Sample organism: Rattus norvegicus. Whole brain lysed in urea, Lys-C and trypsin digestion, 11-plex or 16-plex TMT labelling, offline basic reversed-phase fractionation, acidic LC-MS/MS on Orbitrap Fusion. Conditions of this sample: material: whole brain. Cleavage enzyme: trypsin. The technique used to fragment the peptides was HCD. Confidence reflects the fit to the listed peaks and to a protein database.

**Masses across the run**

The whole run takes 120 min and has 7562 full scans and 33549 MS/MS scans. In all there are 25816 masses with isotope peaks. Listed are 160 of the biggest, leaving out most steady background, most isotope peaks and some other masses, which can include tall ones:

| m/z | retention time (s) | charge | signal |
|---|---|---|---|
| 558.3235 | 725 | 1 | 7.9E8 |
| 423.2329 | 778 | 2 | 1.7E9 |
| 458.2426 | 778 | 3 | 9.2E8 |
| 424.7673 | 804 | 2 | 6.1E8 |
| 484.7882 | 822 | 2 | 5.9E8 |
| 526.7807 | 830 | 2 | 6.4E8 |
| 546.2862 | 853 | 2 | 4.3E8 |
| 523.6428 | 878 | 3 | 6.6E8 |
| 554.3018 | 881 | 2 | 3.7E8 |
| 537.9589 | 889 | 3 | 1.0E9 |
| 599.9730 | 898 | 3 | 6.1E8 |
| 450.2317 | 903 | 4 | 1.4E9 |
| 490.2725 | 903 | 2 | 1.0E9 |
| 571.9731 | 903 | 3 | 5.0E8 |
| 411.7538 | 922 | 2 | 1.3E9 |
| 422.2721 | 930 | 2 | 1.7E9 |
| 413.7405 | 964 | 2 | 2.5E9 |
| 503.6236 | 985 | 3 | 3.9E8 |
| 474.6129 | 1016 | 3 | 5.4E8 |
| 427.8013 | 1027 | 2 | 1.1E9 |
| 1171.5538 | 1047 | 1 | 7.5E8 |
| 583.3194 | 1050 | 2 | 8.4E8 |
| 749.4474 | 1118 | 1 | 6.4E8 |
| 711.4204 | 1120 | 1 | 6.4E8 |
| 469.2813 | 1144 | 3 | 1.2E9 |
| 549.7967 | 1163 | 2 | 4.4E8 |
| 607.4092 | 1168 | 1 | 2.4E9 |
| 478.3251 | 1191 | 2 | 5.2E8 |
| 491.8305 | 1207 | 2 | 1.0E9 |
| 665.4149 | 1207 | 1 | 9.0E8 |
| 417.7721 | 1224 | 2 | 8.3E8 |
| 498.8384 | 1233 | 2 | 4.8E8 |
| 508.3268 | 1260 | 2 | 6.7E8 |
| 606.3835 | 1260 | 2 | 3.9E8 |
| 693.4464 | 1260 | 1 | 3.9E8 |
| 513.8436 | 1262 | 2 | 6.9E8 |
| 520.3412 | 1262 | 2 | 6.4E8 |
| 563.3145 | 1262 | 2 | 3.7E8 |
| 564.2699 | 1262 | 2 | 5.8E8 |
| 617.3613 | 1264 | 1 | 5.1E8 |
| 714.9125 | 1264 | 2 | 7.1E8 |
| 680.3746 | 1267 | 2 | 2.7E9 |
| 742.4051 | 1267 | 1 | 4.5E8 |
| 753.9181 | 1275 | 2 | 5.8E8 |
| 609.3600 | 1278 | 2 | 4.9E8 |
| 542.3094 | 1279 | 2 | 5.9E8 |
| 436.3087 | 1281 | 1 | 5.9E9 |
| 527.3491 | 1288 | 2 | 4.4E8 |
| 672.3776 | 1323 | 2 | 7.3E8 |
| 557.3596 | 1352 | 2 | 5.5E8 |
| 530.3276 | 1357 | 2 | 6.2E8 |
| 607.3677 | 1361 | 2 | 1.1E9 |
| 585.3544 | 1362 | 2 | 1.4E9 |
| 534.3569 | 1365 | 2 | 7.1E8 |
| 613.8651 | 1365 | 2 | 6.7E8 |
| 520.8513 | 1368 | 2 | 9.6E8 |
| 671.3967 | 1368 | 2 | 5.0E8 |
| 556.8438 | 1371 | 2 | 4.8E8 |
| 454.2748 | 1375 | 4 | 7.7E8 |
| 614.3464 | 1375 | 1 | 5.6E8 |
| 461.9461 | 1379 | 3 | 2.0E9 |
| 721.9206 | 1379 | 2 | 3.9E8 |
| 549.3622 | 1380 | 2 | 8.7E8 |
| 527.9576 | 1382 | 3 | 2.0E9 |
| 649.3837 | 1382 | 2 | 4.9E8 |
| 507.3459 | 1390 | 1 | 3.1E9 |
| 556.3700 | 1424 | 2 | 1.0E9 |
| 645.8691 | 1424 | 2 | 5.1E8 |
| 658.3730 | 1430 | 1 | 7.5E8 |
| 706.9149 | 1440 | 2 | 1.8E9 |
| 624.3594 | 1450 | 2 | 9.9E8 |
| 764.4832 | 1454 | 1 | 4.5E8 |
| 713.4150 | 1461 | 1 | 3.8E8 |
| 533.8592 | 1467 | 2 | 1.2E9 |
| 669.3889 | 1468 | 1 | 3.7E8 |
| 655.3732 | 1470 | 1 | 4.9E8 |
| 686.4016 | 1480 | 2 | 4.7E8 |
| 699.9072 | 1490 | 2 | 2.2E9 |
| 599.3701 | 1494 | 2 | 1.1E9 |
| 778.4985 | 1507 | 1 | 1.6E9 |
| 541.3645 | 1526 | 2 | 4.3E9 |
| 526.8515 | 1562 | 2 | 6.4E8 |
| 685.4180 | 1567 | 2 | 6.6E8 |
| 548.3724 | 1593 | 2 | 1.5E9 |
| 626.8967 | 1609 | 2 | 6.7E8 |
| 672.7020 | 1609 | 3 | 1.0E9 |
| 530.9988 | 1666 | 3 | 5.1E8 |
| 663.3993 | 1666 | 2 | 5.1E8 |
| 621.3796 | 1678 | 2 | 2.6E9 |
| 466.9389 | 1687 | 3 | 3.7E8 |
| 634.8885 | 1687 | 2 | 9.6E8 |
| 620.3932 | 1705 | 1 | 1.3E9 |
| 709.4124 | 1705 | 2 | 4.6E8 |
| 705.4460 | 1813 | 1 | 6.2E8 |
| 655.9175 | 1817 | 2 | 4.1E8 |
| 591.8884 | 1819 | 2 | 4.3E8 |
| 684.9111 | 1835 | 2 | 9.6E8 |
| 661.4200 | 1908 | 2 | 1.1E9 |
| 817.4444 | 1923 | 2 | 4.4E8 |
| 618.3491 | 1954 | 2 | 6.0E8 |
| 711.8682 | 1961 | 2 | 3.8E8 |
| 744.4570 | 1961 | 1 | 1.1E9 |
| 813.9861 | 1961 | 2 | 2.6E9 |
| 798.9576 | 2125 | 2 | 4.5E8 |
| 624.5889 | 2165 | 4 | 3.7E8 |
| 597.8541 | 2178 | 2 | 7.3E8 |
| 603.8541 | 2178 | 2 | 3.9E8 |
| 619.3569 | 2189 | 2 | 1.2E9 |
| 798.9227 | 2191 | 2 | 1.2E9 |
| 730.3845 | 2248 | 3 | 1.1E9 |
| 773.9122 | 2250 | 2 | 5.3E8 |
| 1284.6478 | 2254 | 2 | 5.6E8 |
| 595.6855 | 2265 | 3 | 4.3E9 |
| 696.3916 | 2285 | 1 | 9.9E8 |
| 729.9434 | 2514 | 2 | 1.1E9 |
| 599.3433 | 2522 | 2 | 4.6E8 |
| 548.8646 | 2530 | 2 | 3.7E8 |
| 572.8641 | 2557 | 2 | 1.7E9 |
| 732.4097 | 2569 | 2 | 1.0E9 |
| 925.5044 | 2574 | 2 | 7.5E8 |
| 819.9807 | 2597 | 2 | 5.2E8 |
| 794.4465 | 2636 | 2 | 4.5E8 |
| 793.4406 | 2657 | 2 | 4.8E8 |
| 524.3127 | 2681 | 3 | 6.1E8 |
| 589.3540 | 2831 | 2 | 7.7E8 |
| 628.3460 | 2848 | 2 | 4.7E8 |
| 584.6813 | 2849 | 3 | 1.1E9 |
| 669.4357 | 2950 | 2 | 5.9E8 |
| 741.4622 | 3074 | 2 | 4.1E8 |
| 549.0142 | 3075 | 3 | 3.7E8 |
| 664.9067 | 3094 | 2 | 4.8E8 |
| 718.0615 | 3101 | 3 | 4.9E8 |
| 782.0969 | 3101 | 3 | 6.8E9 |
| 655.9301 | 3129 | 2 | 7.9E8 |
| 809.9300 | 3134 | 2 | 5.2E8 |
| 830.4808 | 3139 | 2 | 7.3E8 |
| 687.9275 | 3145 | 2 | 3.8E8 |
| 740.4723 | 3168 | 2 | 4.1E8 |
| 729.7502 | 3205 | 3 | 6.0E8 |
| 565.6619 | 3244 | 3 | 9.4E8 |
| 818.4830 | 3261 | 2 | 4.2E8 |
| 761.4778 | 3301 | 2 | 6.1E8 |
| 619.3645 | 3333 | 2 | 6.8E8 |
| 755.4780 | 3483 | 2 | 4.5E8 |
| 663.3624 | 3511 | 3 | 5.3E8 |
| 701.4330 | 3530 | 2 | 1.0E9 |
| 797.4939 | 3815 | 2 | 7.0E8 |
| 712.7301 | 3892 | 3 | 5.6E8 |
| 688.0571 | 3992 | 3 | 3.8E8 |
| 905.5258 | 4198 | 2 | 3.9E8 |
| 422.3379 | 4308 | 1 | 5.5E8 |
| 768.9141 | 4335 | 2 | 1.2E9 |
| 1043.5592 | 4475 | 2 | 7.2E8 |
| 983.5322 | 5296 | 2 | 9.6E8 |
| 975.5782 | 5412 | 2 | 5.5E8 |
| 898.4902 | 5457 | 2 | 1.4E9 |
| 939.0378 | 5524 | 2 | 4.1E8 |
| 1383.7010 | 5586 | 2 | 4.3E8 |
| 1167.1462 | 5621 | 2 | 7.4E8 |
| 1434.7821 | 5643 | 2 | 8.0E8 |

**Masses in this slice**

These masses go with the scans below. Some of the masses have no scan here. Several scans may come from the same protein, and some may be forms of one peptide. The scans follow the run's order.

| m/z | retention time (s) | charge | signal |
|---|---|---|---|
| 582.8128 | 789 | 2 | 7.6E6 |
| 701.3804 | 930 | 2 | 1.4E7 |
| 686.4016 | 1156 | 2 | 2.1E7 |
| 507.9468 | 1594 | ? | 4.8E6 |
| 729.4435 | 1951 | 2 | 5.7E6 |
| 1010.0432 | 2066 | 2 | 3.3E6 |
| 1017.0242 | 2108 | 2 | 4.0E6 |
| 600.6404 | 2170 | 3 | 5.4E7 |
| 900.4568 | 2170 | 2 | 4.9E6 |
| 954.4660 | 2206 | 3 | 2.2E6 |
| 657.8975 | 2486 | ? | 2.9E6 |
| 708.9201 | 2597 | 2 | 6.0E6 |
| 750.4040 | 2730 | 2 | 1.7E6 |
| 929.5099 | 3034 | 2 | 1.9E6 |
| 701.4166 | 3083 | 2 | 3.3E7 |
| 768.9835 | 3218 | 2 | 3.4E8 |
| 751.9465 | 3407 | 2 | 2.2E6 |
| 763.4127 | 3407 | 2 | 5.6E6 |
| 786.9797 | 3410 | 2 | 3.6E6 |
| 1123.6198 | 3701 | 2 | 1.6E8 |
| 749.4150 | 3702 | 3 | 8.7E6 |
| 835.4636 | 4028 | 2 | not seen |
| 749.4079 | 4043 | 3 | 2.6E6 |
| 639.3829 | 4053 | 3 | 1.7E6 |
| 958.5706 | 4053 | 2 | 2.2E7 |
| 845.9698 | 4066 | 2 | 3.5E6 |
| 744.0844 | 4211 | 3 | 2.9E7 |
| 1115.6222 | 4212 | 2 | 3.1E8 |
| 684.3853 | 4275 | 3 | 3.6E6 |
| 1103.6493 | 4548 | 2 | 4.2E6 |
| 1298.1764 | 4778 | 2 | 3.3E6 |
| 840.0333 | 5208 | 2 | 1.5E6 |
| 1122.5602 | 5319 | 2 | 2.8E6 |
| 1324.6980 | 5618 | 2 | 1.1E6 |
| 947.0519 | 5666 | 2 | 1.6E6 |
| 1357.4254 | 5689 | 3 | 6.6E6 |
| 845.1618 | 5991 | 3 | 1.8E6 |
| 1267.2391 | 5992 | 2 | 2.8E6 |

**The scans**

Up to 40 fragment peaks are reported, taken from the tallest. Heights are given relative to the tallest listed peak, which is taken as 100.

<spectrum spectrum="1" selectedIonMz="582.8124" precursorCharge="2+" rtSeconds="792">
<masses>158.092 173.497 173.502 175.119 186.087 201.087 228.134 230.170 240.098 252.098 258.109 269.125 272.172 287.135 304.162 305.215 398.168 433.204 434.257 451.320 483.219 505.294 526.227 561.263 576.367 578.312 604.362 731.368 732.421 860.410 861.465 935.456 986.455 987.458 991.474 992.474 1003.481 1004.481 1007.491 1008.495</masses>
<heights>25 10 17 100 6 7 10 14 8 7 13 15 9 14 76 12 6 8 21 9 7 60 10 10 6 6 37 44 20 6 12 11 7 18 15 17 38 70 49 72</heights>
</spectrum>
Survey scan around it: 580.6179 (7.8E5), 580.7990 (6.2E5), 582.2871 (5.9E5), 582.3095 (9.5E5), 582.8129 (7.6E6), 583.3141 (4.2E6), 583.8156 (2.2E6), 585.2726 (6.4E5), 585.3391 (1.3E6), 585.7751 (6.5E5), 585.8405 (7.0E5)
ID: [TMTpro]-EAVQEER
Match probability: 99%
From: Retinoic acid receptor RXR-beta (Rxrb, P49743) (or a close relative)
Fragment annotation:
mz,ion
175.119,y1
304.162,y2
433.204,y3
561.263,y4
731.368,y6
434.257,b1
505.294,b2
604.362,b3
732.421,b4
861.465,b5
158.092,y1-NH3
287.135,y2-NH3
576.367,a3
228.134,int. VQ
240.098,int. QE-H2O
258.109,int. QE
305.215,intact tag

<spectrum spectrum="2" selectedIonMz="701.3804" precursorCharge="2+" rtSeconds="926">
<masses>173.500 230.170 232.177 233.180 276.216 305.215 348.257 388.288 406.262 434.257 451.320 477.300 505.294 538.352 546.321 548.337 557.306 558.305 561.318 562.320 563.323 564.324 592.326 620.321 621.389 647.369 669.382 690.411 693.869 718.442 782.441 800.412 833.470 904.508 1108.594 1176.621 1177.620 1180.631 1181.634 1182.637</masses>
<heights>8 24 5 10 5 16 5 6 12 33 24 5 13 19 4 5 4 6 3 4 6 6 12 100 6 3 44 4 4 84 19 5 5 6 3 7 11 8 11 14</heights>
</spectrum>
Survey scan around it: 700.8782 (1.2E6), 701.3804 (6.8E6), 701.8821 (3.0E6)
ID: [TMTpro]-EADPM[Oxidation]SK[TMTpro]
Match probability: 99%
From: Synaptobrevin homolog YKT6 (Ykt6, Q5EGY4)
Fragment annotation:
mz,ion
451.320,y1
538.352,y2
782.441,y4
434.257,b1
505.294,b2
620.321,b3
621.389,y3-CH4SO
718.442,y4-CH4SO
833.470,y5-CH4SO
904.508,y6-CH4SO
800.412,b5-CH4SO
406.262,a1
477.300,a2
592.326,a3
669.382,prec-CH4SO²⁺
305.215,intact tag

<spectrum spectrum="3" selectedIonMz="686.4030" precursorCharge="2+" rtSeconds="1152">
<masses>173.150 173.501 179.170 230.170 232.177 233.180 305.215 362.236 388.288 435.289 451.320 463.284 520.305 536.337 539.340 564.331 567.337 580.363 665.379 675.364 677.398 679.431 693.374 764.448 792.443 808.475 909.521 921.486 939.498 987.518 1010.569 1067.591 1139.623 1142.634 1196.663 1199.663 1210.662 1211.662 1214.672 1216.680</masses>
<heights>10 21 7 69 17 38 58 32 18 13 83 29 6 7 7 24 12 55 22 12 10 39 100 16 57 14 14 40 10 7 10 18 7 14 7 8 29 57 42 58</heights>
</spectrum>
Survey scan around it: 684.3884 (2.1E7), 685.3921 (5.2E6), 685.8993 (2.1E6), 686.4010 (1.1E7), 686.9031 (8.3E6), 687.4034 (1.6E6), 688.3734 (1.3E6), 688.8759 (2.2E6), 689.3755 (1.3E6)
ID: [TMTpro]-GTTEVEK[TMTpro]
Match probability: 99%
From: Chromodomain-helicase-DNA-binding protein 4 (Chd4, E9PU01)
Fragment annotation:
mz,ion
451.320,y1
580.363,y2
679.431,y3
808.475,y4
909.521,y5
1010.569,y6
362.236,b1
463.284,b2
564.331,b3
693.374,b4
792.443,b5
921.486,b6
675.364,b4-H2O
435.289,a2
536.337,a3
665.379,a4
764.448,a5
677.398,prec-H2O²⁺
305.215,intact tag

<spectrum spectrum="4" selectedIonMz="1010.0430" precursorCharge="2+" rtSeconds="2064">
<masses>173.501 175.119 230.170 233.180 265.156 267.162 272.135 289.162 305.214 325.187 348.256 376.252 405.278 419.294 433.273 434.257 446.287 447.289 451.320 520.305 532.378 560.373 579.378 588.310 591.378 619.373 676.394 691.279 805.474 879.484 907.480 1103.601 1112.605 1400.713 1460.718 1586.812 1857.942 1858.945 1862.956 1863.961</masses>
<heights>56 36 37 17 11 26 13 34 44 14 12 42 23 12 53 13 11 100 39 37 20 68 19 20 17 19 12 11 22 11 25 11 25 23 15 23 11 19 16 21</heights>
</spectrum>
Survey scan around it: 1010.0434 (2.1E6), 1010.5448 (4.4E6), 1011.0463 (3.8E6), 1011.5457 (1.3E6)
ID: [TMTpro]-QSVGSGSPVQTVGLENR
Match probability: 99%
From: Adenomatous polyposis coli protein (Apc, P70478)
Fragment annotation:
mz,ion
175.119,y1
289.162,y2
588.310,y5
1112.605,y10
1400.713,y14
1586.812,y16
433.273,b1
520.305,b2
619.373,b3
676.394,b4
907.480,b7
1103.601,b9
272.135,y2-NH3
405.278,a1
591.378,a3
879.484,a7
325.187,int. PVQ
305.214,intact tag

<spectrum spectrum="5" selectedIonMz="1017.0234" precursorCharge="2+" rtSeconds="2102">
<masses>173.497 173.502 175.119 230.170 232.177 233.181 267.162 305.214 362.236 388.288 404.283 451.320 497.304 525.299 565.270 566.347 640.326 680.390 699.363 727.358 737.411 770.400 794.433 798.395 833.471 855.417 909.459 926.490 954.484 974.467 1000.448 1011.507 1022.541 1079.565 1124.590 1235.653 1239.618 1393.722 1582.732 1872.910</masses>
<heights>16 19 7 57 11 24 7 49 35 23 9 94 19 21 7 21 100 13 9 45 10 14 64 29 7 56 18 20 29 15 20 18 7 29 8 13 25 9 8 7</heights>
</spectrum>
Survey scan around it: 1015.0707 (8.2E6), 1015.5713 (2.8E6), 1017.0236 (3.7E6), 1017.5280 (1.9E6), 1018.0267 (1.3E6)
ID: [TMTpro]-GYDSAGVGLDGGNDK[TMTpro]
Match probability: 99%
From: Glutamine--fructose-6-phosphate aminotransferase [isomerizing] 1 (Gfpt1, P82808)
Fragment annotation:
mz,ion
451.320,y1
566.347,y2
680.390,y3
737.411,y4
794.433,y5
909.459,y6
1022.541,y7
1079.565,y8
1235.653,y10
1393.722,y12
362.236,b1
525.299,b2
640.326,b3
727.358,b4
798.395,b5
855.417,b6
954.484,b7
1011.507,b8
1124.590,b9
1239.618,b10
1582.732,b14
497.304,a2
699.363,a4
770.400,a5
926.490,a7
305.214,intact tag

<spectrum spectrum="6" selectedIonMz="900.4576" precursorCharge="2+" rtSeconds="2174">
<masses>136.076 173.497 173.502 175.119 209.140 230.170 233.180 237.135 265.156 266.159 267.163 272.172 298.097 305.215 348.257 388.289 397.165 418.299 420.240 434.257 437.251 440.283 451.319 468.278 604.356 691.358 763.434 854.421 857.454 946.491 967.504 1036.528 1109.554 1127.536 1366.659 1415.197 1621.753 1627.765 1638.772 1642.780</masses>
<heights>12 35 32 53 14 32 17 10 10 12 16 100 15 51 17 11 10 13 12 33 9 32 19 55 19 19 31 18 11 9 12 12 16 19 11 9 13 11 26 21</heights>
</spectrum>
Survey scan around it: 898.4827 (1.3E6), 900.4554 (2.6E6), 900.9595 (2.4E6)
ID: [TMTpro]-EQEYLC[Carbamidomethyl]HVYVR
Match probability: 99%
From: Synaptobrevin homolog YKT6 (Ykt6, Q5EGY4)
Fragment annotation:
mz,ion
175.119,y1
437.251,y3
946.491,y7
1109.554,y8
1366.659,y10
434.257,b1
691.358,b3
854.421,b4
967.504,b5
1127.536,b6
397.165,int. C[Carbamidomethyl]HV
136.076,imm(Y)
305.215,intact tag

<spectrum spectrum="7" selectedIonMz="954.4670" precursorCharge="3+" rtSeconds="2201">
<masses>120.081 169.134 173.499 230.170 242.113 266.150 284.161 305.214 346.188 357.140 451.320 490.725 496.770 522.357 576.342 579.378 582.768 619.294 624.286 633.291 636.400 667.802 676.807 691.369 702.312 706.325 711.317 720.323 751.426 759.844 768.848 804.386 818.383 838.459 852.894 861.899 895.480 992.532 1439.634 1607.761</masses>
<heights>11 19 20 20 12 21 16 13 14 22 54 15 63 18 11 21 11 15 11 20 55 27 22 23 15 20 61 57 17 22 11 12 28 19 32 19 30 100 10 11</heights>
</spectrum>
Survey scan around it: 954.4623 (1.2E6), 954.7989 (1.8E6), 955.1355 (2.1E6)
ID: [TMTpro]-RDDEC[Carbamidomethyl]PSTSSPVSFPGSDGGAK[TMTpro]
Match probability: 99%
From: Ubiquitin carboxyl-terminal hydrolase 4 (Usp4, B2GUZ1)
Fragment annotation:
mz,ion
451.320,y1
522.357,y2
579.378,y3
636.400,y4
751.426,y5
838.459,y6
895.480,y7
992.532,y8
496.770,y8²⁺
576.342,b2
691.369,b3
346.188,b3²⁺
490.725,b5²⁺
582.768,b7²⁺
633.291,b8²⁺
676.807,b9²⁺
1439.634,b10
720.323,b10²⁺
768.848,b11²⁺
818.383,b12²⁺
861.899,b13²⁺
624.286,b8-H2O²⁺
667.802,b9-H2O²⁺
711.317,b10-H2O²⁺
759.844,b11-H2O²⁺
852.894,b13-H2O²⁺
242.113,int. PGS
266.150,int. SPV-H2O
284.161,int. SPV
357.140,int. PGSD
120.081,imm(F)
305.214,intact tag

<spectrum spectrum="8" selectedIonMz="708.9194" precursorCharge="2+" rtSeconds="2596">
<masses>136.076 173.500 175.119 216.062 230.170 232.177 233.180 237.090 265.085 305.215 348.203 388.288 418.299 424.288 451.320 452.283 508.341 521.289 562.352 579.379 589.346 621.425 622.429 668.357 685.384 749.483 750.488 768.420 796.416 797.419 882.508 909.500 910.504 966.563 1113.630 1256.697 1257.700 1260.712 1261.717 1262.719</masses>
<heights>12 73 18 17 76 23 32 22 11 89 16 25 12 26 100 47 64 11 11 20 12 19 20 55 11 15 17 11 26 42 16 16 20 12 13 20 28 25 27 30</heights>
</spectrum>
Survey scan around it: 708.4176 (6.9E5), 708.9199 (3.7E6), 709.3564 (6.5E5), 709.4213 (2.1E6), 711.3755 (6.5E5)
ID: [TMTpro]-FTDQLGK[TMTpro]
Match probability: 99%
From: Pre-mRNA-splicing factor SYF1 (Xab2, Q99PK0)
Fragment annotation:
mz,ion
451.320,y1
508.341,y2
621.425,y3
749.483,y4
452.283,b1
668.357,b3
796.416,b4
909.500,b5
424.288,a1
768.420,a4
305.215,intact tag

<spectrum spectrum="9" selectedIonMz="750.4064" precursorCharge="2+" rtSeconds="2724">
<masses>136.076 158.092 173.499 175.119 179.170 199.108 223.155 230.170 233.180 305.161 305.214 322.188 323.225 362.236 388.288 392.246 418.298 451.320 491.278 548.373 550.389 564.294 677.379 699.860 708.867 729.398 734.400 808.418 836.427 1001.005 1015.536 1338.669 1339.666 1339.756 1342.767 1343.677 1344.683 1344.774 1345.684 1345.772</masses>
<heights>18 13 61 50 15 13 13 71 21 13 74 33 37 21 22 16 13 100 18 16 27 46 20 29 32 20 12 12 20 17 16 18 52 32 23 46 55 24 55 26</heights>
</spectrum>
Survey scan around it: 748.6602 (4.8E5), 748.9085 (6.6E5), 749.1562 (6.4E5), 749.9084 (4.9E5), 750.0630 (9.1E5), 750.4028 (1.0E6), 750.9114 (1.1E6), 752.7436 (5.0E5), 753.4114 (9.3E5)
ID: [TMTpro]-GEVSGLTTEFR
Match probability: 90%
From: tRNA-t(6)A37 methylthiotransferase (Cdkal1, A6J7N5)
Fragment annotation:
mz,ion
175.119,y1
322.188,y2
362.236,b1
491.278,b2
677.379,b4
734.400,b5
158.092,y1-NH3
305.161,y2-NH3
305.214,intact tag

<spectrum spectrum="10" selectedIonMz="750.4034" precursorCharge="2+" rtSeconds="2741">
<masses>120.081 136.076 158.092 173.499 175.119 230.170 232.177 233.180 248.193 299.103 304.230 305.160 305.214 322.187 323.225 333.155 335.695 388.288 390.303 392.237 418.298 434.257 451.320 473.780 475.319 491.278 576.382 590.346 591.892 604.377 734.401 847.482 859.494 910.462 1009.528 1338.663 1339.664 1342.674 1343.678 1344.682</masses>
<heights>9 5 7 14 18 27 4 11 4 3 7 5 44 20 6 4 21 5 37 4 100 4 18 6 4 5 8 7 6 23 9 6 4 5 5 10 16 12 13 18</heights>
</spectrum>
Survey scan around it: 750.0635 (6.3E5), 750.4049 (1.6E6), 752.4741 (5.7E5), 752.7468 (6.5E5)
Same precursor as scan 9 and at about the same time. The peaks in common include scan 9's b2, b5, y1 and y2.
ID: [TMTpro]-GEVSGLTTEFR
Match probability: 99%
From: tRNA-t(6)A37 methylthiotransferase (Cdkal1, A6J7N5)
Fragment annotation:
mz,ion
175.119,y1
322.187,y2
910.462,y8
1009.528,y9
491.278,b2
590.346,b3
734.401,b5
847.482,b6
158.092,y1-NH3
305.160,y2-NH3
120.081,imm(F)
305.214,intact tag

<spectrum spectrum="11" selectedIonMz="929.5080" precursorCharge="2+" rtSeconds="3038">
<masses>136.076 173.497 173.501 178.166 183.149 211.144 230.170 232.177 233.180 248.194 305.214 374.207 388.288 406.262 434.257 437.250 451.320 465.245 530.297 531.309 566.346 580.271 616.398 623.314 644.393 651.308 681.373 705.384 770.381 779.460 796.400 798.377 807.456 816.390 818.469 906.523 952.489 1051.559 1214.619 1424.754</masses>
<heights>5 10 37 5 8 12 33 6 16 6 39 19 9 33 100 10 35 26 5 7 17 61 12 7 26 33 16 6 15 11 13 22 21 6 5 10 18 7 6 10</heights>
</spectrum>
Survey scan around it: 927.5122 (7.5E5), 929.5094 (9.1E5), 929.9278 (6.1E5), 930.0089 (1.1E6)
ID: [TMTpro]-EPLYVGVDDDK[TMTpro]
Match probability: 99%
From: ATP-dependent RNA helicase (Ddx18, Q5XHY0)
Fragment annotation:
mz,ion
451.320,y1
566.346,y2
681.373,y3
796.400,y4
952.489,y6
1051.559,y7
1214.619,y8
1424.754,y10
434.257,b1
531.309,b2
644.393,b3
807.456,b4
906.523,b5
406.262,a1
616.398,a3
779.460,a4
183.149,int. PL-CO
211.144,int. PL
374.207,int. PLY
530.297,int. PLYVG
136.076,imm(Y)
305.214,intact tag

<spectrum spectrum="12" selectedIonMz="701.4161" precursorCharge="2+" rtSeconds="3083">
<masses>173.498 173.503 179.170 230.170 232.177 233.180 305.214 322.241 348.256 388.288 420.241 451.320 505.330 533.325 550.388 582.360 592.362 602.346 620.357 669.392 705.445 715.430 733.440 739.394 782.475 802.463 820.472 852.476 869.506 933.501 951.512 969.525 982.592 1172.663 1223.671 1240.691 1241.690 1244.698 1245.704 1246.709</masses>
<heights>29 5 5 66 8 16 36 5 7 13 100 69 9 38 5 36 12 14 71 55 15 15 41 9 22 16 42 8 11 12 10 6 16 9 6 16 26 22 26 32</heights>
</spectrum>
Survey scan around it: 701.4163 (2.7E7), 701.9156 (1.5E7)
ID: [TMTpro]-DLSLSMK[TMTpro]
Match probability: 99%
From: WD repeat-containing protein 44 (Wdr44, Q9R037)
Fragment annotation:
mz,ion
451.320,y1
582.360,y2
669.392,y3
782.475,y4
869.506,y5
982.592,y6
420.241,b1
533.325,b2
620.357,b3
733.440,b4
820.472,b5
951.512,b6
852.476,y5-NH3
602.346,b3-H2O
715.430,b4-H2O
802.463,b5-H2O
933.501,b6-H2O
505.330,a2
592.362,a3
705.445,a4
305.214,intact tag

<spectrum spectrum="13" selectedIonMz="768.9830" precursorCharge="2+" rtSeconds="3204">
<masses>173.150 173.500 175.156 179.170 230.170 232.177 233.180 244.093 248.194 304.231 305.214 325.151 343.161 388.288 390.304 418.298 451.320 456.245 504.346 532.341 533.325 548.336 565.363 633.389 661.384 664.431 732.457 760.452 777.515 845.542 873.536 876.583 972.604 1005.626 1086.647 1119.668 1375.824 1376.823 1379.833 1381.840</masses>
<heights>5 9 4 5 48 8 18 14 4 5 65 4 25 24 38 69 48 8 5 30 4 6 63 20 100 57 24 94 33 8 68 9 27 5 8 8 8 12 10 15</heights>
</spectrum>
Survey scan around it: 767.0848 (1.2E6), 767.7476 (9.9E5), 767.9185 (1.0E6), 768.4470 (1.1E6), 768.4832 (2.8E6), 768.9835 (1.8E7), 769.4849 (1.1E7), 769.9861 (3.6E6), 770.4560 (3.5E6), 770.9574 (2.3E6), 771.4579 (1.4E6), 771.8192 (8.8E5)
ID: [TMTpro]-LNEVIVNK[TMTpro]
Match probability: 99%
From: Solute carrier family 12 member 5 (Slc12a5, Q63633)
Fragment annotation:
mz,ion
451.320,y1
565.363,y2
664.431,y3
777.515,y4
876.583,y5
1005.626,y6
1119.668,y7
418.298,b1
532.341,b2
661.384,b3
760.452,b4
873.536,b5
972.604,b6
1086.647,b7
548.336,y2-NH3
390.304,a1
504.346,a2
633.389,a3
732.457,a4
845.542,a5
244.093,int. NE
325.151,int. NEV-H2O
343.161,int. NEV
456.245,int. NEVI
305.214,intact tag

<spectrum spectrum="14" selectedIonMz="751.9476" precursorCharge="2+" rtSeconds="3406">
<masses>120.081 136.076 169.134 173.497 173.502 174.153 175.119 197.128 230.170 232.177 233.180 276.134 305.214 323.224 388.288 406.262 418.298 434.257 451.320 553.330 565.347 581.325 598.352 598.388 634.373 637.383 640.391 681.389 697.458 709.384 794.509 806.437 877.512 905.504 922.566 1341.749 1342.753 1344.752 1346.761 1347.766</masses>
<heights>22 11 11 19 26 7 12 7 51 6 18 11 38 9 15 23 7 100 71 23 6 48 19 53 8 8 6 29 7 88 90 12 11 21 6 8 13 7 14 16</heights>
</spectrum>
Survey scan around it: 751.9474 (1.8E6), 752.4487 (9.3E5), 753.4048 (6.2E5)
ID: [TMTpro]-EFQPVFK[TMTpro]
Match probability: 99%
From: HEAT repeat-containing protein 3 (Heatr3, D3ZV81)
Fragment annotation:
mz,ion
451.320,y1
598.388,y2
697.458,y3
794.509,y4
922.566,y5
434.257,b1
581.325,b2
709.384,b3
806.437,b4
905.504,b5
406.262,a1
553.330,a2
681.389,a3
877.512,a5
169.134,int. PV-CO
197.128,int. PV
276.134,int. FQ
120.081,imm(F)
305.214,intact tag

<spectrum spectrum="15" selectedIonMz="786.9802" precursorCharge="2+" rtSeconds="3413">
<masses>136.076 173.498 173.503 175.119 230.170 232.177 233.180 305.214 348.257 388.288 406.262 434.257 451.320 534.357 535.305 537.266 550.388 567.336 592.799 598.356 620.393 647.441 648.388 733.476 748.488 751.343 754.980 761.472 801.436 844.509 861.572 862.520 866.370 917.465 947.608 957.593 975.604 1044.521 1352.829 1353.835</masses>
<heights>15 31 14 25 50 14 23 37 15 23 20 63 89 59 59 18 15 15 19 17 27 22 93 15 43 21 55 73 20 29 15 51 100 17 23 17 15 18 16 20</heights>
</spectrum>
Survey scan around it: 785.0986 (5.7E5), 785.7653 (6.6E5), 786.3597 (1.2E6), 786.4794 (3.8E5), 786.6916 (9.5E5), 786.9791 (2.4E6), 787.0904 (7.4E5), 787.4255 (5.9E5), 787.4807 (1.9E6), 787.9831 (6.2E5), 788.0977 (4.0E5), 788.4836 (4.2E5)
ID: [TMTpro]-ETLITIM[Oxidation]K[TMTpro]
Match probability: 99%
From: Secretogranin-3 (Scg3, P47868)
Fragment annotation:
mz,ion
451.320,y1
598.356,y2
434.257,b1
535.305,b2
648.388,b3
761.472,b4
862.520,b5
975.604,b6
534.357,y2-CH4SO
647.441,y3-CH4SO
748.488,y4-CH4SO
861.572,y5-CH4SO
844.509,b5-H2O
957.593,b6-H2O
406.262,a1
620.393,a3
733.476,a4
947.608,a6
754.980,prec-CH4SO²⁺
305.214,intact tag

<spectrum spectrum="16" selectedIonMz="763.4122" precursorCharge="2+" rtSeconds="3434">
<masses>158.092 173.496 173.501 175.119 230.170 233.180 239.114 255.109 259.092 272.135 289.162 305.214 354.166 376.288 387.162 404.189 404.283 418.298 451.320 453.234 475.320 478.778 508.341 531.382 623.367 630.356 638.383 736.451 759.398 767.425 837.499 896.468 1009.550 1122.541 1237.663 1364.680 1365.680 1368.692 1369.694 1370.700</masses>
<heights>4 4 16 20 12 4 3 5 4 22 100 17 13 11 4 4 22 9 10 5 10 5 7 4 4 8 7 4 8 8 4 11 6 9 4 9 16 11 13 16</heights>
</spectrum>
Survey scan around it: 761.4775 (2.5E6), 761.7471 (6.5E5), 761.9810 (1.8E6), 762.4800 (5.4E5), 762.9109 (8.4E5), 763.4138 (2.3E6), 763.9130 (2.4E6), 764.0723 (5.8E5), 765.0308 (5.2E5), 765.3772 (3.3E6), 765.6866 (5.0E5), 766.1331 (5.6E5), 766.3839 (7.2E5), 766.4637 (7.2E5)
ID: [TMTpro]-VAYEELLDNR
Match probability: 99%
From: Seizure 6-like protein 2 (Sez6l2, A6I9J3)
Fragment annotation:
mz,ion
175.119,y1
289.162,y2
404.189,y3
630.356,y5
759.398,y6
1122.541,y9
404.283,b1
475.320,b2
638.383,b3
767.425,b4
896.468,b5
1009.550,b6
1237.663,b8
158.092,y1-NH3
272.135,y2-NH3
387.162,y3-NH3
376.288,a1
259.092,int. EE
305.214,intact tag

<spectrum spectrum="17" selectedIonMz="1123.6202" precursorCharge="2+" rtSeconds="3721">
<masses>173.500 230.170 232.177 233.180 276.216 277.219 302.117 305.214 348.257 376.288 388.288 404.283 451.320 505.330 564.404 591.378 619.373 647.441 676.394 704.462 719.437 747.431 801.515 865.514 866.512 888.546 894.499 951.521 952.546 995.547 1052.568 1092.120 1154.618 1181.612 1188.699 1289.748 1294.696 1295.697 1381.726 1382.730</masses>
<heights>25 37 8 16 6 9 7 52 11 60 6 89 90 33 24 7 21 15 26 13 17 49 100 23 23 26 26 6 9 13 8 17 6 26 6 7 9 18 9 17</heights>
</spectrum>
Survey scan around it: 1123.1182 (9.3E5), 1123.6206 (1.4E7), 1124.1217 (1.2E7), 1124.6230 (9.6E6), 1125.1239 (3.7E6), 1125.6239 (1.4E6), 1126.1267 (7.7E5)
ID: [TMTpro]-VTNGAFTGEISPGM[Oxidation]IK[TMTpro]
Match probability: 98%
From: Triosephosphate isomerase (Tpi1, P48500)
Fragment annotation:
mz,ion
451.320,y1
564.404,y2
865.514,y5
952.546,y6
404.283,b1
505.330,b2
619.373,b3
676.394,b4
747.431,b5
894.499,b6
995.547,b7
1052.568,b8
1181.612,b9
1294.696,b10
1381.726,b11
647.441,y3-CH4SO
704.462,y4-CH4SO
801.515,y5-CH4SO
888.546,y6-CH4SO
376.288,a1
591.378,a3
719.437,a5
302.117,int. PGM[Oxidation]
305.214,intact tag
866.512,y5 13C

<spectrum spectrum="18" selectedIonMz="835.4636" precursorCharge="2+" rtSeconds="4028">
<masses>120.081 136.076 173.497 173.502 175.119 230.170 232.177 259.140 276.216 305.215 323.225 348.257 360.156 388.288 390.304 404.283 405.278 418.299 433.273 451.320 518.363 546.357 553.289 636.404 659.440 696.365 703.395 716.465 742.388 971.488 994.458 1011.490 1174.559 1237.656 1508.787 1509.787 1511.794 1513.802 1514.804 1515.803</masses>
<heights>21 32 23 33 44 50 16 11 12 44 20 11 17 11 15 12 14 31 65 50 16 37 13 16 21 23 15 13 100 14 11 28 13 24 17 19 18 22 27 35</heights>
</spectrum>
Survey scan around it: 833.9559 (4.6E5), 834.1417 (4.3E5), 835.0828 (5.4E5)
ID: [TMTpro]-QLLGPDFGYVTR
Match probability: 99%
From: Protein-arginine deiminase type-2 (Padi2, P20717)
Fragment annotation:
mz,ion
175.119,y1
742.388,y6
1011.490,y9
1237.656,y11
433.273,b1
546.357,b2
659.440,b3
716.465,b4
259.140,y2-NH3
994.458,y9-NH3
405.278,a1
518.363,a2
360.156,int. PDF
120.081,imm(F)
136.076,imm(Y)
305.215,intact tag

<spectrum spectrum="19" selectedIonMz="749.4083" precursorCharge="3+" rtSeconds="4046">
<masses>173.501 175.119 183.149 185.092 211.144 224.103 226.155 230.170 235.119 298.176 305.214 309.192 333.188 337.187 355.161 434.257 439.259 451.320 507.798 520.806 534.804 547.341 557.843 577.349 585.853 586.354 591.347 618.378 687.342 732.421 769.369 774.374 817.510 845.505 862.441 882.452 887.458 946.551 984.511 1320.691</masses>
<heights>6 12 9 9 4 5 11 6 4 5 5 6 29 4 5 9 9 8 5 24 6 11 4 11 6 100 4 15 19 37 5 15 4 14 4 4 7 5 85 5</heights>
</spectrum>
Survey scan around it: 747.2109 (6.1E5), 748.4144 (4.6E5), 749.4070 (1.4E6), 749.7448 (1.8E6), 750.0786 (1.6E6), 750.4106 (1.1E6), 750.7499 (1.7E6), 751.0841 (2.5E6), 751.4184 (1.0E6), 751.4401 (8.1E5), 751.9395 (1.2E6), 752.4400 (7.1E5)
ID: [TMTpro]-QLANITM[Oxidation]GLPLSPAADSAR
Match probability: 90%
From: WD repeat-containing protein 7 (Wdr7, Q9ERH3)
Fragment annotation:
mz,ion
175.119,y1
333.188,y3
687.342,y7
774.374,y8
887.458,y9
984.511,y10
298.176,int. PLS
355.161,int. PAAD
305.214,intact tag

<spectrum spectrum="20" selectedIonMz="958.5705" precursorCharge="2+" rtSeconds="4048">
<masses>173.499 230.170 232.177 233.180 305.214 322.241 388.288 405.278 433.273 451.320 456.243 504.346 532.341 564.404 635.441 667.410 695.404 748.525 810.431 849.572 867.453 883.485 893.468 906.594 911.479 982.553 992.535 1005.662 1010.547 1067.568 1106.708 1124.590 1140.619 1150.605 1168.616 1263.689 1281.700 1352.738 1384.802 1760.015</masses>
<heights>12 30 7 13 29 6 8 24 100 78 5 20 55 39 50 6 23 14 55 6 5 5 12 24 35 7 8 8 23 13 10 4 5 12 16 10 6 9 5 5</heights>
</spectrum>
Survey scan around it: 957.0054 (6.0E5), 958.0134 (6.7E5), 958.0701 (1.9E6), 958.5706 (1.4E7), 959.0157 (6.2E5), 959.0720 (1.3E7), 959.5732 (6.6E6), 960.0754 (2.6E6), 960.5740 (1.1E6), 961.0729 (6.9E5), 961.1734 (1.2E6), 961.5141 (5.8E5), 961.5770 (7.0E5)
ID: [TMTpro]-QVYDTVGTIALK[TMTpro]
Match probability: 99%
From: Neurolysin, mitochondrial (Nln, P42676)
Fragment annotation:
mz,ion
451.320,y1
564.404,y2
635.441,y3
748.525,y4
849.572,y5
906.594,y6
1005.662,y7
1106.708,y8
1384.802,y10
433.273,b1
532.341,b2
695.404,b3
810.431,b4
911.479,b5
1010.547,b6
1067.568,b7
1168.616,b8
1281.700,b9
1352.738,b10
893.468,b5-H2O
992.535,b6-H2O
1150.605,b8-H2O
1263.689,b9-H2O
405.278,a1
504.346,a2
667.410,a3
883.485,a5
982.553,a6
1140.619,a8
305.214,intact tag

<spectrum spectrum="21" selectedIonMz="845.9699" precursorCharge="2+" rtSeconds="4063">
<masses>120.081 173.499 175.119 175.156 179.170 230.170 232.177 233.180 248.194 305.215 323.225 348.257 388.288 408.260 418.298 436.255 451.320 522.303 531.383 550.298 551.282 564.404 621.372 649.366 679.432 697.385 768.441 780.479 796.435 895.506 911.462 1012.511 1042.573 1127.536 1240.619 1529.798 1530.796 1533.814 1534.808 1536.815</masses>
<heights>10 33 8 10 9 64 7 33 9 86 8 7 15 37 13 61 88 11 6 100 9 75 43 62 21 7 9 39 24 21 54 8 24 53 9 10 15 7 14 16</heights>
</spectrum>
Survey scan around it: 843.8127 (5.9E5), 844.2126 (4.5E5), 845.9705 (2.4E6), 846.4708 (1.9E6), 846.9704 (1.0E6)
ID: [TMTpro]-MNVFDTDLK[TMTpro]
Match probability: 99%
From: Calcium-transporting ATPase (Atp2a3, A0ABK0LLV9)
Fragment annotation:
mz,ion
451.320,y1
564.404,y2
679.432,y3
780.479,y4
895.506,y5
1042.573,y6
436.255,b1
550.298,b2
649.366,b3
796.435,b4
911.462,b5
1012.511,b6
1127.536,b7
1240.619,b8
408.260,a1
522.303,a2
621.372,a3
768.441,a4
120.081,imm(F)
305.215,intact tag

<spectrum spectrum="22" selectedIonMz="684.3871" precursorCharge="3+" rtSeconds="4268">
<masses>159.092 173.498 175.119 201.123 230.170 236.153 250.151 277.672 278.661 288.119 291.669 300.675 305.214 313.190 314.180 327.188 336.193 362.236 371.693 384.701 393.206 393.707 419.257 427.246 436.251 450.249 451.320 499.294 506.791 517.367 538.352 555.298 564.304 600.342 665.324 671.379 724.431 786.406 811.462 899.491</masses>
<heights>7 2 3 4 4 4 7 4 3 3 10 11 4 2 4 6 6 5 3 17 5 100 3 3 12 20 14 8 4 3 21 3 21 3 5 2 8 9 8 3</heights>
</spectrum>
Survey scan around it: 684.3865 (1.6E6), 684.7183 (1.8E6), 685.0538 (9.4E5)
ID: [TMTpro]-GHTADLLDLSWSK[TMTpro]
Match probability: 99%
From: WD repeat-containing protein 44 (Wdr44, Q9R037)
Fragment annotation:
mz,ion
451.320,y1
538.352,y2
724.431,y3
811.462,y4
362.236,b1
499.294,b2
250.151,b2²⁺
600.342,b3
300.675,b3²⁺
671.379,b4
336.193,b4²⁺
786.406,b5
393.707,b5²⁺
899.491,b6
450.249,b6²⁺
506.791,b7²⁺
564.304,b8²⁺
291.669,b3-H2O²⁺
327.188,b4-H2O²⁺
384.701,b5-H2O²⁺
555.298,b8-H2O²⁺
201.123,int. LS
288.119,int. TAD
159.092,imm(W)
305.214,intact tag

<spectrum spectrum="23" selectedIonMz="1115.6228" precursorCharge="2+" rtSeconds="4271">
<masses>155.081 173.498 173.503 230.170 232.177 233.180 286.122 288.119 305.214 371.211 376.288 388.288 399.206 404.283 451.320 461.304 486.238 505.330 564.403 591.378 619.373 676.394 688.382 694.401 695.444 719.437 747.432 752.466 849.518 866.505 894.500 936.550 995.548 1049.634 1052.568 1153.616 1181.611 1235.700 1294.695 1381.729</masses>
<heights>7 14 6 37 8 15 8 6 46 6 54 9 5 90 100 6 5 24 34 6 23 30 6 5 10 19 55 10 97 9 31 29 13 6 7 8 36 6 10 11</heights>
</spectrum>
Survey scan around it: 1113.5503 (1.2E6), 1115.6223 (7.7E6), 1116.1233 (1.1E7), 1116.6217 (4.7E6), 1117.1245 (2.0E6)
Compared with scan 17, this peptide measures about 15.99 Da lighter. Shared peaks include scan 17's b6, b7, b8, b9, b10, b11, y1 and y2. Shifted by that mass: that scan's y5 to 849.518, y6 to 936.550.
ID: [TMTpro]-VTNGAFTGEISPGMIK[TMTpro]
Match probability: 99%
From: Triosephosphate isomerase (Tpi1, P48500)
Fragment annotation:
mz,ion
451.320,y1
564.403,y2
695.444,y3
752.466,y4
849.518,y5
936.550,y6
1049.634,y7
1235.700,y9
404.283,b1
505.330,b2
619.373,b3
676.394,b4
747.432,b5
894.500,b6
995.548,b7
1052.568,b8
1181.611,b9
1294.695,b10
1381.729,b11
376.288,a1
591.378,a3
719.437,a5
866.505,a6
1153.616,a9
155.081,int. PG
286.122,int. PGM
288.119,int. TGE
399.206,int. PGMI
305.214,intact tag

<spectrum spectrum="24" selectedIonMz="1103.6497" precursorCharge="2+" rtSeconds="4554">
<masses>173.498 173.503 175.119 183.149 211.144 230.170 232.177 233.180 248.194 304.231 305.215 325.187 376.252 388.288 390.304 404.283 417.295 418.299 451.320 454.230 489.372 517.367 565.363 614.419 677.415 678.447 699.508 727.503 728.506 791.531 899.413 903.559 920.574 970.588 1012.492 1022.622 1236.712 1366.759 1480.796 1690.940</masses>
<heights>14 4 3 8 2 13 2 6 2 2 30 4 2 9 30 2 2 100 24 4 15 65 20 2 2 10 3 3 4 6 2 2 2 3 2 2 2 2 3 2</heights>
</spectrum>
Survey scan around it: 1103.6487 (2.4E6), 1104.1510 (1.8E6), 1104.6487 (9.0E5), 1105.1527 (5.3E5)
ID: [TMTpro]-LVPINEGGTTELLNK[TMTpro]
Match probability: 99%
From: Leucine zipper transcription factor-like protein 1 (Lztfl1, Q562C6)
Fragment annotation:
mz,ion
451.320,y1
565.363,y2
678.447,y3
791.531,y4
920.574,y5
1236.712,y9
418.299,b1
517.367,b2
614.419,b3
727.503,b4
970.588,b6
390.304,a1
489.372,a2
699.508,a4
183.149,int. PI-CO
211.144,int. PI
325.187,int. PIN
454.230,int. PINE
305.215,intact tag

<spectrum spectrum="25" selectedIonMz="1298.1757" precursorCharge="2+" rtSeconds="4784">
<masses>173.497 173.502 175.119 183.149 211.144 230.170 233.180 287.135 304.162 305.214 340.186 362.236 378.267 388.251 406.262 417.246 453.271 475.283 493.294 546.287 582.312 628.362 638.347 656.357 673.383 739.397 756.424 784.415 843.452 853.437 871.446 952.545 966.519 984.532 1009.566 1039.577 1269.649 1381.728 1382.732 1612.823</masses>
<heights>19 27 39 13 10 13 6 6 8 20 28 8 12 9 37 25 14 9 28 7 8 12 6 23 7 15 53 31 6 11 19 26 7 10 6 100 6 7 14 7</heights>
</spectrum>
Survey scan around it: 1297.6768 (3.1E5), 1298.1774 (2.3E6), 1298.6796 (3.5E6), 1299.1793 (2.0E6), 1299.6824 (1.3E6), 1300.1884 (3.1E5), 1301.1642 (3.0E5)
ID: [TMTpro]-TSYQSLTELNDSPVPLELER
Match probability: 99%
From: Syntaxin binding protein 5L (Stxbp5l, D3ZU84)
Fragment annotation:
mz,ion
175.119,y1
304.162,y2
417.246,y3
546.287,y4
756.424,y6
952.545,y8
1039.577,y9
1381.728,y12
406.262,b1
493.294,b2
656.357,b3
784.415,b4
871.446,b5
984.532,b6
287.135,y2-NH3
739.397,y6-NH3
475.283,b2-H2O
638.347,b3-H2O
853.437,b5-H2O
966.519,b6-H2O
378.267,a1
628.362,a3
843.452,a5
183.149,int. PL-CO
211.144,int. PL
340.186,int. PLE
453.271,int. PLEL
582.312,int. PLELE
305.214,intact tag

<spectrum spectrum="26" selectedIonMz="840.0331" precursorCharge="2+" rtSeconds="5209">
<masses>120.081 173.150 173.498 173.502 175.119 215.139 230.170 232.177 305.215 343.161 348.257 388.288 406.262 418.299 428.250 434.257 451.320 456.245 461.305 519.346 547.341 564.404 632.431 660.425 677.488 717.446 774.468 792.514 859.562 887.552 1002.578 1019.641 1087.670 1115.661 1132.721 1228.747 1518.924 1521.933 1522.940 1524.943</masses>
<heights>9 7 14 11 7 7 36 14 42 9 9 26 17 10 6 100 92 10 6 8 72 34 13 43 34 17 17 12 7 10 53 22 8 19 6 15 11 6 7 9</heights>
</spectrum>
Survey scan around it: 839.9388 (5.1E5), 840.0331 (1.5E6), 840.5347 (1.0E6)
ID: [TMTpro]-ELLNIDLIK[TMTpro]
Match probability: 99%
From: Similar to NOL1R protein Williams-Beuren syndrome critical region protein 20, isoform CRA_b (RGD1310137, A6JDC2)
Fragment annotation:
mz,ion
451.320,y1
564.404,y2
677.488,y3
792.514,y4
1019.641,y6
1132.721,y7
434.257,b1
547.341,b2
660.425,b3
774.468,b4
887.552,b5
1002.578,b6
1115.661,b7
1228.747,b8
406.262,a1
519.346,a2
632.431,a3
859.562,a5
1087.670,a7
343.161,int. NID
456.245,int. LNID
305.215,intact tag

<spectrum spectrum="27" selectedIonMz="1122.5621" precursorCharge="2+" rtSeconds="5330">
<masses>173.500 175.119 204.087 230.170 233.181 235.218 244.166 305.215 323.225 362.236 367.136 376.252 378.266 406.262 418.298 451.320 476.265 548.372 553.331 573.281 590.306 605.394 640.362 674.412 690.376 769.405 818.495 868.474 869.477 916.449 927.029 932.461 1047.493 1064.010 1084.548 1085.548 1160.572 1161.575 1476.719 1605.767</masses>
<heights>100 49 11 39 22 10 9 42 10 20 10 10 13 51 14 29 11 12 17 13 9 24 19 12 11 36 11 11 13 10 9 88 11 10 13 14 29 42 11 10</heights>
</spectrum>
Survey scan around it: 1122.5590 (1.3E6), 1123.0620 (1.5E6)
ID: [TMTpro]-TFSEVTDLDNEVNGMLR
Match probability: 99%
From: Laminin subunit gamma-1 (Lamc1, F1MAA7)
Fragment annotation:
mz,ion
175.119,y1
476.265,y4
590.306,y5
932.461,y8
1047.493,y9
1160.572,y10
406.262,b1
553.331,b2
640.362,b3
769.405,b4
868.474,b5
1084.548,b7
573.281,y5-NH3
378.266,a1
305.215,intact tag
1085.548,b7 13C

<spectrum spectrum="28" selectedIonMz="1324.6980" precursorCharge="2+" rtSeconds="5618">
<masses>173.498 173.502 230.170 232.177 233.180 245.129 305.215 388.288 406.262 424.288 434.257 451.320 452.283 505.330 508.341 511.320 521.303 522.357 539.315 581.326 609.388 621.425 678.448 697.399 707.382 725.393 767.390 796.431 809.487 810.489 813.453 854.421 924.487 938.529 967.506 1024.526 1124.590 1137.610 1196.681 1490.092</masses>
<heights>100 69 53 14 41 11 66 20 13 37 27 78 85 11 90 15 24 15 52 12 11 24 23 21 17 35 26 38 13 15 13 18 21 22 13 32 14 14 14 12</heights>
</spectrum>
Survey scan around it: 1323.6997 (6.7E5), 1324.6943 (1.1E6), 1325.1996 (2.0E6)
ID: [TMTpro]-FSWAQGTDTILADEMGLGK[TMTpro]
Match probability: 99%
From: Chromodomain-helicase-DNA-binding protein 4 (Chd4, E9PU01)
Fragment annotation:
mz,ion
451.320,y1
508.341,y2
621.425,y3
678.448,y4
809.487,y5
938.529,y6
1124.590,y8
452.283,b1
539.315,b2
725.393,b3
796.431,b4
924.487,b5
521.303,b2-H2O
707.382,b3-H2O
424.288,a1
511.320,a2
697.399,a3
305.215,intact tag

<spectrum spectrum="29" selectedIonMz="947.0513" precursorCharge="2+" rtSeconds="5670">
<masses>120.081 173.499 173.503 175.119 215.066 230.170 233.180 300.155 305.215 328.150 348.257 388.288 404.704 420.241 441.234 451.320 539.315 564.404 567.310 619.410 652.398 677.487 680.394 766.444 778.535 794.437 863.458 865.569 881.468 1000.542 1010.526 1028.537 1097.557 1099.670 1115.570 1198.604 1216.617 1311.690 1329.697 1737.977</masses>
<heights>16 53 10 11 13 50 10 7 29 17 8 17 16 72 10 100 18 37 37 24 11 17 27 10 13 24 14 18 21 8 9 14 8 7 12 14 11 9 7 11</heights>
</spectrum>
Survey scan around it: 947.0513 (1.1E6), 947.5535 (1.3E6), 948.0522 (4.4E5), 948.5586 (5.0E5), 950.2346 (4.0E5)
ID: [TMTpro]-DFLNSFSTLLK[TMTpro]
Match probability: 99%
From: Guanylate cyclase soluble subunit alpha-1 (Gucy1a1, P19686)
Fragment annotation:
mz,ion
451.320,y1
564.404,y2
677.487,y3
778.535,y4
865.569,y5
1099.670,y7
420.241,b1
567.310,b2
680.394,b3
794.437,b4
881.468,b5
1028.537,b6
1115.570,b7
1216.617,b8
1329.697,b9
863.458,b5-H2O
1010.526,b6-H2O
1097.557,b7-H2O
1198.604,b8-H2O
1311.690,b9-H2O
539.315,a2
652.398,a3
766.444,a4
1000.542,a6
120.081,imm(F)
305.215,intact tag

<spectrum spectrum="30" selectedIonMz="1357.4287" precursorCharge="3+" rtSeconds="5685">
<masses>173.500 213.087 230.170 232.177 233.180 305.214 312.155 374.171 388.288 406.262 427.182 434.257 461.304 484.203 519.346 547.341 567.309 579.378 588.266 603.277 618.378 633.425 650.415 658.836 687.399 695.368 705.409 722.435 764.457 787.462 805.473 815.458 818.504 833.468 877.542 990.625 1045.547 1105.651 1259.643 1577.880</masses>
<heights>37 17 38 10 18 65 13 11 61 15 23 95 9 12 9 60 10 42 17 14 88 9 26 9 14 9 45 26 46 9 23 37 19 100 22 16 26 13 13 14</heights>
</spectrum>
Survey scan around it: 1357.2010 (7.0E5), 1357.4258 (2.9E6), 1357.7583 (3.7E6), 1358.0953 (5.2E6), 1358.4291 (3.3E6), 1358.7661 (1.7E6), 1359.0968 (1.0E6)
ID: [TMTpro]-ELASQPDVDGFLVGGASLK[TMTpro]PEFVDIINAK[TMTpro]Q
Match probability: 90%
From: Triosephosphate isomerase (Tpi1, P48500)
Fragment annotation:
mz,ion
579.378,y2
650.415,y3
764.457,y4
877.542,y5
990.625,y6
1105.651,y7
1577.880,y11
434.257,b1
547.341,b2
618.378,b3
705.409,b4
833.468,b5
1045.547,b7
1259.643,b9
687.399,b4-H2O
815.458,b5-H2O
406.262,a1
519.346,a2
805.473,a5
213.087,int. PD
312.155,int. PDV
374.171,int. PEF
427.182,int. PDVD
484.203,int. PDVDG
588.266,int. PEFVD
633.425,int. SLK[TMTpro]
305.214,intact tag

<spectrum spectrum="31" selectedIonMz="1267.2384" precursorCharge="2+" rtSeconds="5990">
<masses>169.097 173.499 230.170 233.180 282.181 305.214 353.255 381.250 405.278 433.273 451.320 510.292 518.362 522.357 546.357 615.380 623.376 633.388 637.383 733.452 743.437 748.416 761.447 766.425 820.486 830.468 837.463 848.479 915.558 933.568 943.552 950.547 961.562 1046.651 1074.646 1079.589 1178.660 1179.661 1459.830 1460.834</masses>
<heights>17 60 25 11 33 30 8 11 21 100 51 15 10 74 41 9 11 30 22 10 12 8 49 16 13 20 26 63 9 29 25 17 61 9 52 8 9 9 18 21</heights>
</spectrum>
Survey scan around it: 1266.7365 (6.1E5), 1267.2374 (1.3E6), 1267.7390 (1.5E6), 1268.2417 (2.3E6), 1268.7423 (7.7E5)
ID: [TMTpro]-QLSQSLLPAIVELAEDAK[TMTpro]
Match probability: 99%
From: Protein phosphatase 2 scaffold subunit A alpha (Ppp2r1a, A0ABK0M661)
Fragment annotation:
mz,ion
451.320,y1
522.357,y2
637.383,y3
766.425,y4
837.463,y5
950.547,y6
1079.589,y7
1178.660,y8
1459.830,y11
433.273,b1
546.357,b2
633.388,b3
761.447,b4
848.479,b5
961.562,b6
1074.646,b7
748.416,y4-H2O
615.380,b3-H2O
743.437,b4-H2O
830.468,b5-H2O
943.552,b6-H2O
405.278,a1
518.362,a2
733.452,a4
820.486,a5
933.568,a6
1046.651,a7
169.097,int. PA
282.181,int. LPA
381.250,int. PAIV
510.292,int. PAIVE
623.376,int. PAIVEL
305.214,intact tag
1179.661,y8 13C
1460.834,y11 13C

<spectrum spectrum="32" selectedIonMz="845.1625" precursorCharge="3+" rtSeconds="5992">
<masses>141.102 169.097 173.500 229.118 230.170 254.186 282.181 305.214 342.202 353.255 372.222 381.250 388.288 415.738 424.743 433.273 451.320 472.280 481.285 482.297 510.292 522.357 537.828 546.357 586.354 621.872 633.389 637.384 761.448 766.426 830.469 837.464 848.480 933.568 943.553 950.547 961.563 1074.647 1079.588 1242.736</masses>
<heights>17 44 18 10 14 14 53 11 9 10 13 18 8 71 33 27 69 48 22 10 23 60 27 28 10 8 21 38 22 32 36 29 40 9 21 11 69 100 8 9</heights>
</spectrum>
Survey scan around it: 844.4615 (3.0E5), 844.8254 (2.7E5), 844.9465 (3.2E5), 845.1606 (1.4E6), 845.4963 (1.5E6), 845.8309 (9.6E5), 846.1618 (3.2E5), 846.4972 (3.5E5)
The same neutral mass as scan 31, at another charge and at about the same time. Shared peaks include that scan's b7, y1, y2, y3, y4, y5, y6 and y7.
ID: [TMTpro]-QLSQSLLPAIVELAEDAK[TMTpro]
Match probability: 99%
From: Protein phosphatase 2 scaffold subunit A alpha (Ppp2r1a, A0ABK0M661)
Fragment annotation:
mz,ion
451.320,y1
522.357,y2
637.384,y3
766.426,y4
837.464,y5
950.547,y6
1079.588,y7
433.273,b1
546.357,b2
633.389,b3
761.448,b4
848.480,b5
961.563,b6
1074.647,b7
1242.736,b9
830.469,b5-H2O
943.553,b6-H2O
933.568,a6
141.102,int. PA-CO
169.097,int. PA
229.118,int. VE
282.181,int. LPA
342.202,int. IVE
381.250,int. PAIV
510.292,int. PAIVE
305.214,intact tag

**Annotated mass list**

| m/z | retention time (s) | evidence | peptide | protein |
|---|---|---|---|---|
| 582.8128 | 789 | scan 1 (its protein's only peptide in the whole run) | [TMTpro]-EAVQEER | Rxrb (or a close relative) (rests on one peptide) |
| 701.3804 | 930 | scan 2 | [TMTpro]-EADPM[Oxidation]SK[TMTpro] | Ykt6 |
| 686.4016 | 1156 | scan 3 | [TMTpro]-GTTEVEK[TMTpro] | Chd4 |
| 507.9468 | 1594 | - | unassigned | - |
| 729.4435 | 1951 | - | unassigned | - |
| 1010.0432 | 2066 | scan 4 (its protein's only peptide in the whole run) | [TMTpro]-QSVGSGSPVQTVGLENR | Apc (rests on one peptide) |
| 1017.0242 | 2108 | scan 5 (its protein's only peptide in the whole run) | [TMTpro]-GYDSAGVGLDGGNDK[TMTpro] | Gfpt1 (rests on one peptide) |
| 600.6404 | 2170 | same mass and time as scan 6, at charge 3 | [TMTpro]-EQEYLC[Carbamidomethyl]HVYVR | Ykt6 |
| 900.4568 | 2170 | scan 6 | [TMTpro]-EQEYLC[Carbamidomethyl]HVYVR | Ykt6 |
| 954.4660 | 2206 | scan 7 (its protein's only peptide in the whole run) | [TMTpro]-RDDEC[Carbamidomethyl]PSTSSPVSFPGSDGGAK[TMTpro] | Usp4 (rests on one peptide) |
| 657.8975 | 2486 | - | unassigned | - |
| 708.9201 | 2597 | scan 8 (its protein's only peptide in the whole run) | [TMTpro]-FTDQLGK[TMTpro] | Xab2 (rests on one peptide) |
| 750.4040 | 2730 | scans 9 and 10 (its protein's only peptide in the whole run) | [TMTpro]-GEVSGLTTEFR | Cdkal1 (rests on one peptide) |
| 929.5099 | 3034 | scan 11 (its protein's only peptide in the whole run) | [TMTpro]-EPLYVGVDDDK[TMTpro] | Ddx18 (rests on one peptide) |
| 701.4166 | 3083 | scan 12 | [TMTpro]-DLSLSMK[TMTpro] | Wdr44 |
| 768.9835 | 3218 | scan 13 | [TMTpro]-LNEVIVNK[TMTpro] | Slc12a5 |
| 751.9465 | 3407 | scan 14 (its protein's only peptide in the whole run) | [TMTpro]-EFQPVFK[TMTpro] | Heatr3 (rests on one peptide) |
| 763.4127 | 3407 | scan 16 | [TMTpro]-VAYEELLDNR | Sez6l2 |
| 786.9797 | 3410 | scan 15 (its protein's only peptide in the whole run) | [TMTpro]-ETLITIM[Oxidation]K[TMTpro] | Scg3 (rests on one peptide) |
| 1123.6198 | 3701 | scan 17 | [TMTpro]-VTNGAFTGEISPGM[Oxidation]IK[TMTpro] | Tpi1 |
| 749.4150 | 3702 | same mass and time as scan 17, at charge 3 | [TMTpro]-VTNGAFTGEISPGM[Oxidation]IK[TMTpro] | Tpi1 |
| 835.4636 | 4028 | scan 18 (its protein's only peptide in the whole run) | [TMTpro]-QLLGPDFGYVTR | Padi2 (rests on one peptide) |
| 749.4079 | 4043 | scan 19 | [TMTpro]-QLANITM[Oxidation]GLPLSPAADSAR | Wdr7 |
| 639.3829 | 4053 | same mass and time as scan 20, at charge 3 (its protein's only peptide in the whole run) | [TMTpro]-QVYDTVGTIALK[TMTpro] | Nln (rests on one peptide) |
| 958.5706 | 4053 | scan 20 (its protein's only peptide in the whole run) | [TMTpro]-QVYDTVGTIALK[TMTpro] | Nln (rests on one peptide) |
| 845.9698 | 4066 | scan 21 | [TMTpro]-MNVFDTDLK[TMTpro] | Atp2a3 |
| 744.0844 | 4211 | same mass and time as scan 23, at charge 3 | [TMTpro]-VTNGAFTGEISPGMIK[TMTpro] | Tpi1 |
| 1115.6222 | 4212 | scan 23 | [TMTpro]-VTNGAFTGEISPGMIK[TMTpro] | Tpi1 |
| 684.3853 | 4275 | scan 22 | [TMTpro]-GHTADLLDLSWSK[TMTpro] | Wdr44 |
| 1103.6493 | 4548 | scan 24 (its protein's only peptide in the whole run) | [TMTpro]-LVPINEGGTTELLNK[TMTpro] | Lztfl1 (rests on one peptide) |
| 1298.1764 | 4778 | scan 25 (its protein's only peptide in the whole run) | [TMTpro]-TSYQSLTELNDSPVPLELER | Stxbp5l (rests on one peptide) |
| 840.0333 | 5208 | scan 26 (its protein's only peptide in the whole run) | [TMTpro]-ELLNIDLIK[TMTpro] | Similar to NOL1R protein Williams-Beuren syndrome critical region protein 20, isoform CRA_b (A6JDC2) (rests on one peptide) |
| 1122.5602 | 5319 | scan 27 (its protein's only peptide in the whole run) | [TMTpro]-TFSEVTDLDNEVNGMLR | Lamc1 (rests on one peptide) |
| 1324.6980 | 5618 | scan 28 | [TMTpro]-FSWAQGTDTILADEMGLGK[TMTpro] | Chd4 |
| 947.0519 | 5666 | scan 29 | [TMTpro]-DFLNSFSTLLK[TMTpro] | Gucy1a1 |
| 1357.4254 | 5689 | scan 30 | [TMTpro]-ELASQPDVDGFLVGGASLK[TMTpro]PEFVDIINAK[TMTpro]Q | Tpi1 |
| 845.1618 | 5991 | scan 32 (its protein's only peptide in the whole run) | [TMTpro]-QLSQSLLPAIVELAEDAK[TMTpro] | Ppp2r1a (rests on one peptide) |
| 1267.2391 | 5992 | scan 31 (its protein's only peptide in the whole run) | [TMTpro]-QLSQSLLPAIVELAEDAK[TMTpro] | Ppp2r1a (rests on one peptide) |

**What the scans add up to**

- Scans 2 and 6: 2 peptides of Synaptobrevin homolog YKT6 (Ykt6, Q5EGY4). These scans cover residues 61-71 and 135-141 of its 198 residues.
- Scans 3 and 28: 2 peptides of Chromodomain-helicase-DNA-binding protein 4 (Chd4, E9PU01). These scans cover residues 739-757 and 1653-1659 of its 1928 residues.
- Scans 12 and 22: 2 peptides of WD repeat-containing protein 44 (Wdr44, Q9R037). These scans cover residues 600-612 and 768-774 of its 908 residues.
- Scans 17, 23 and 30: 2 peptides of Triosephosphate isomerase (Tpi1, P48500). These scans cover residues 70-85 and 220-249 of its 249 residues.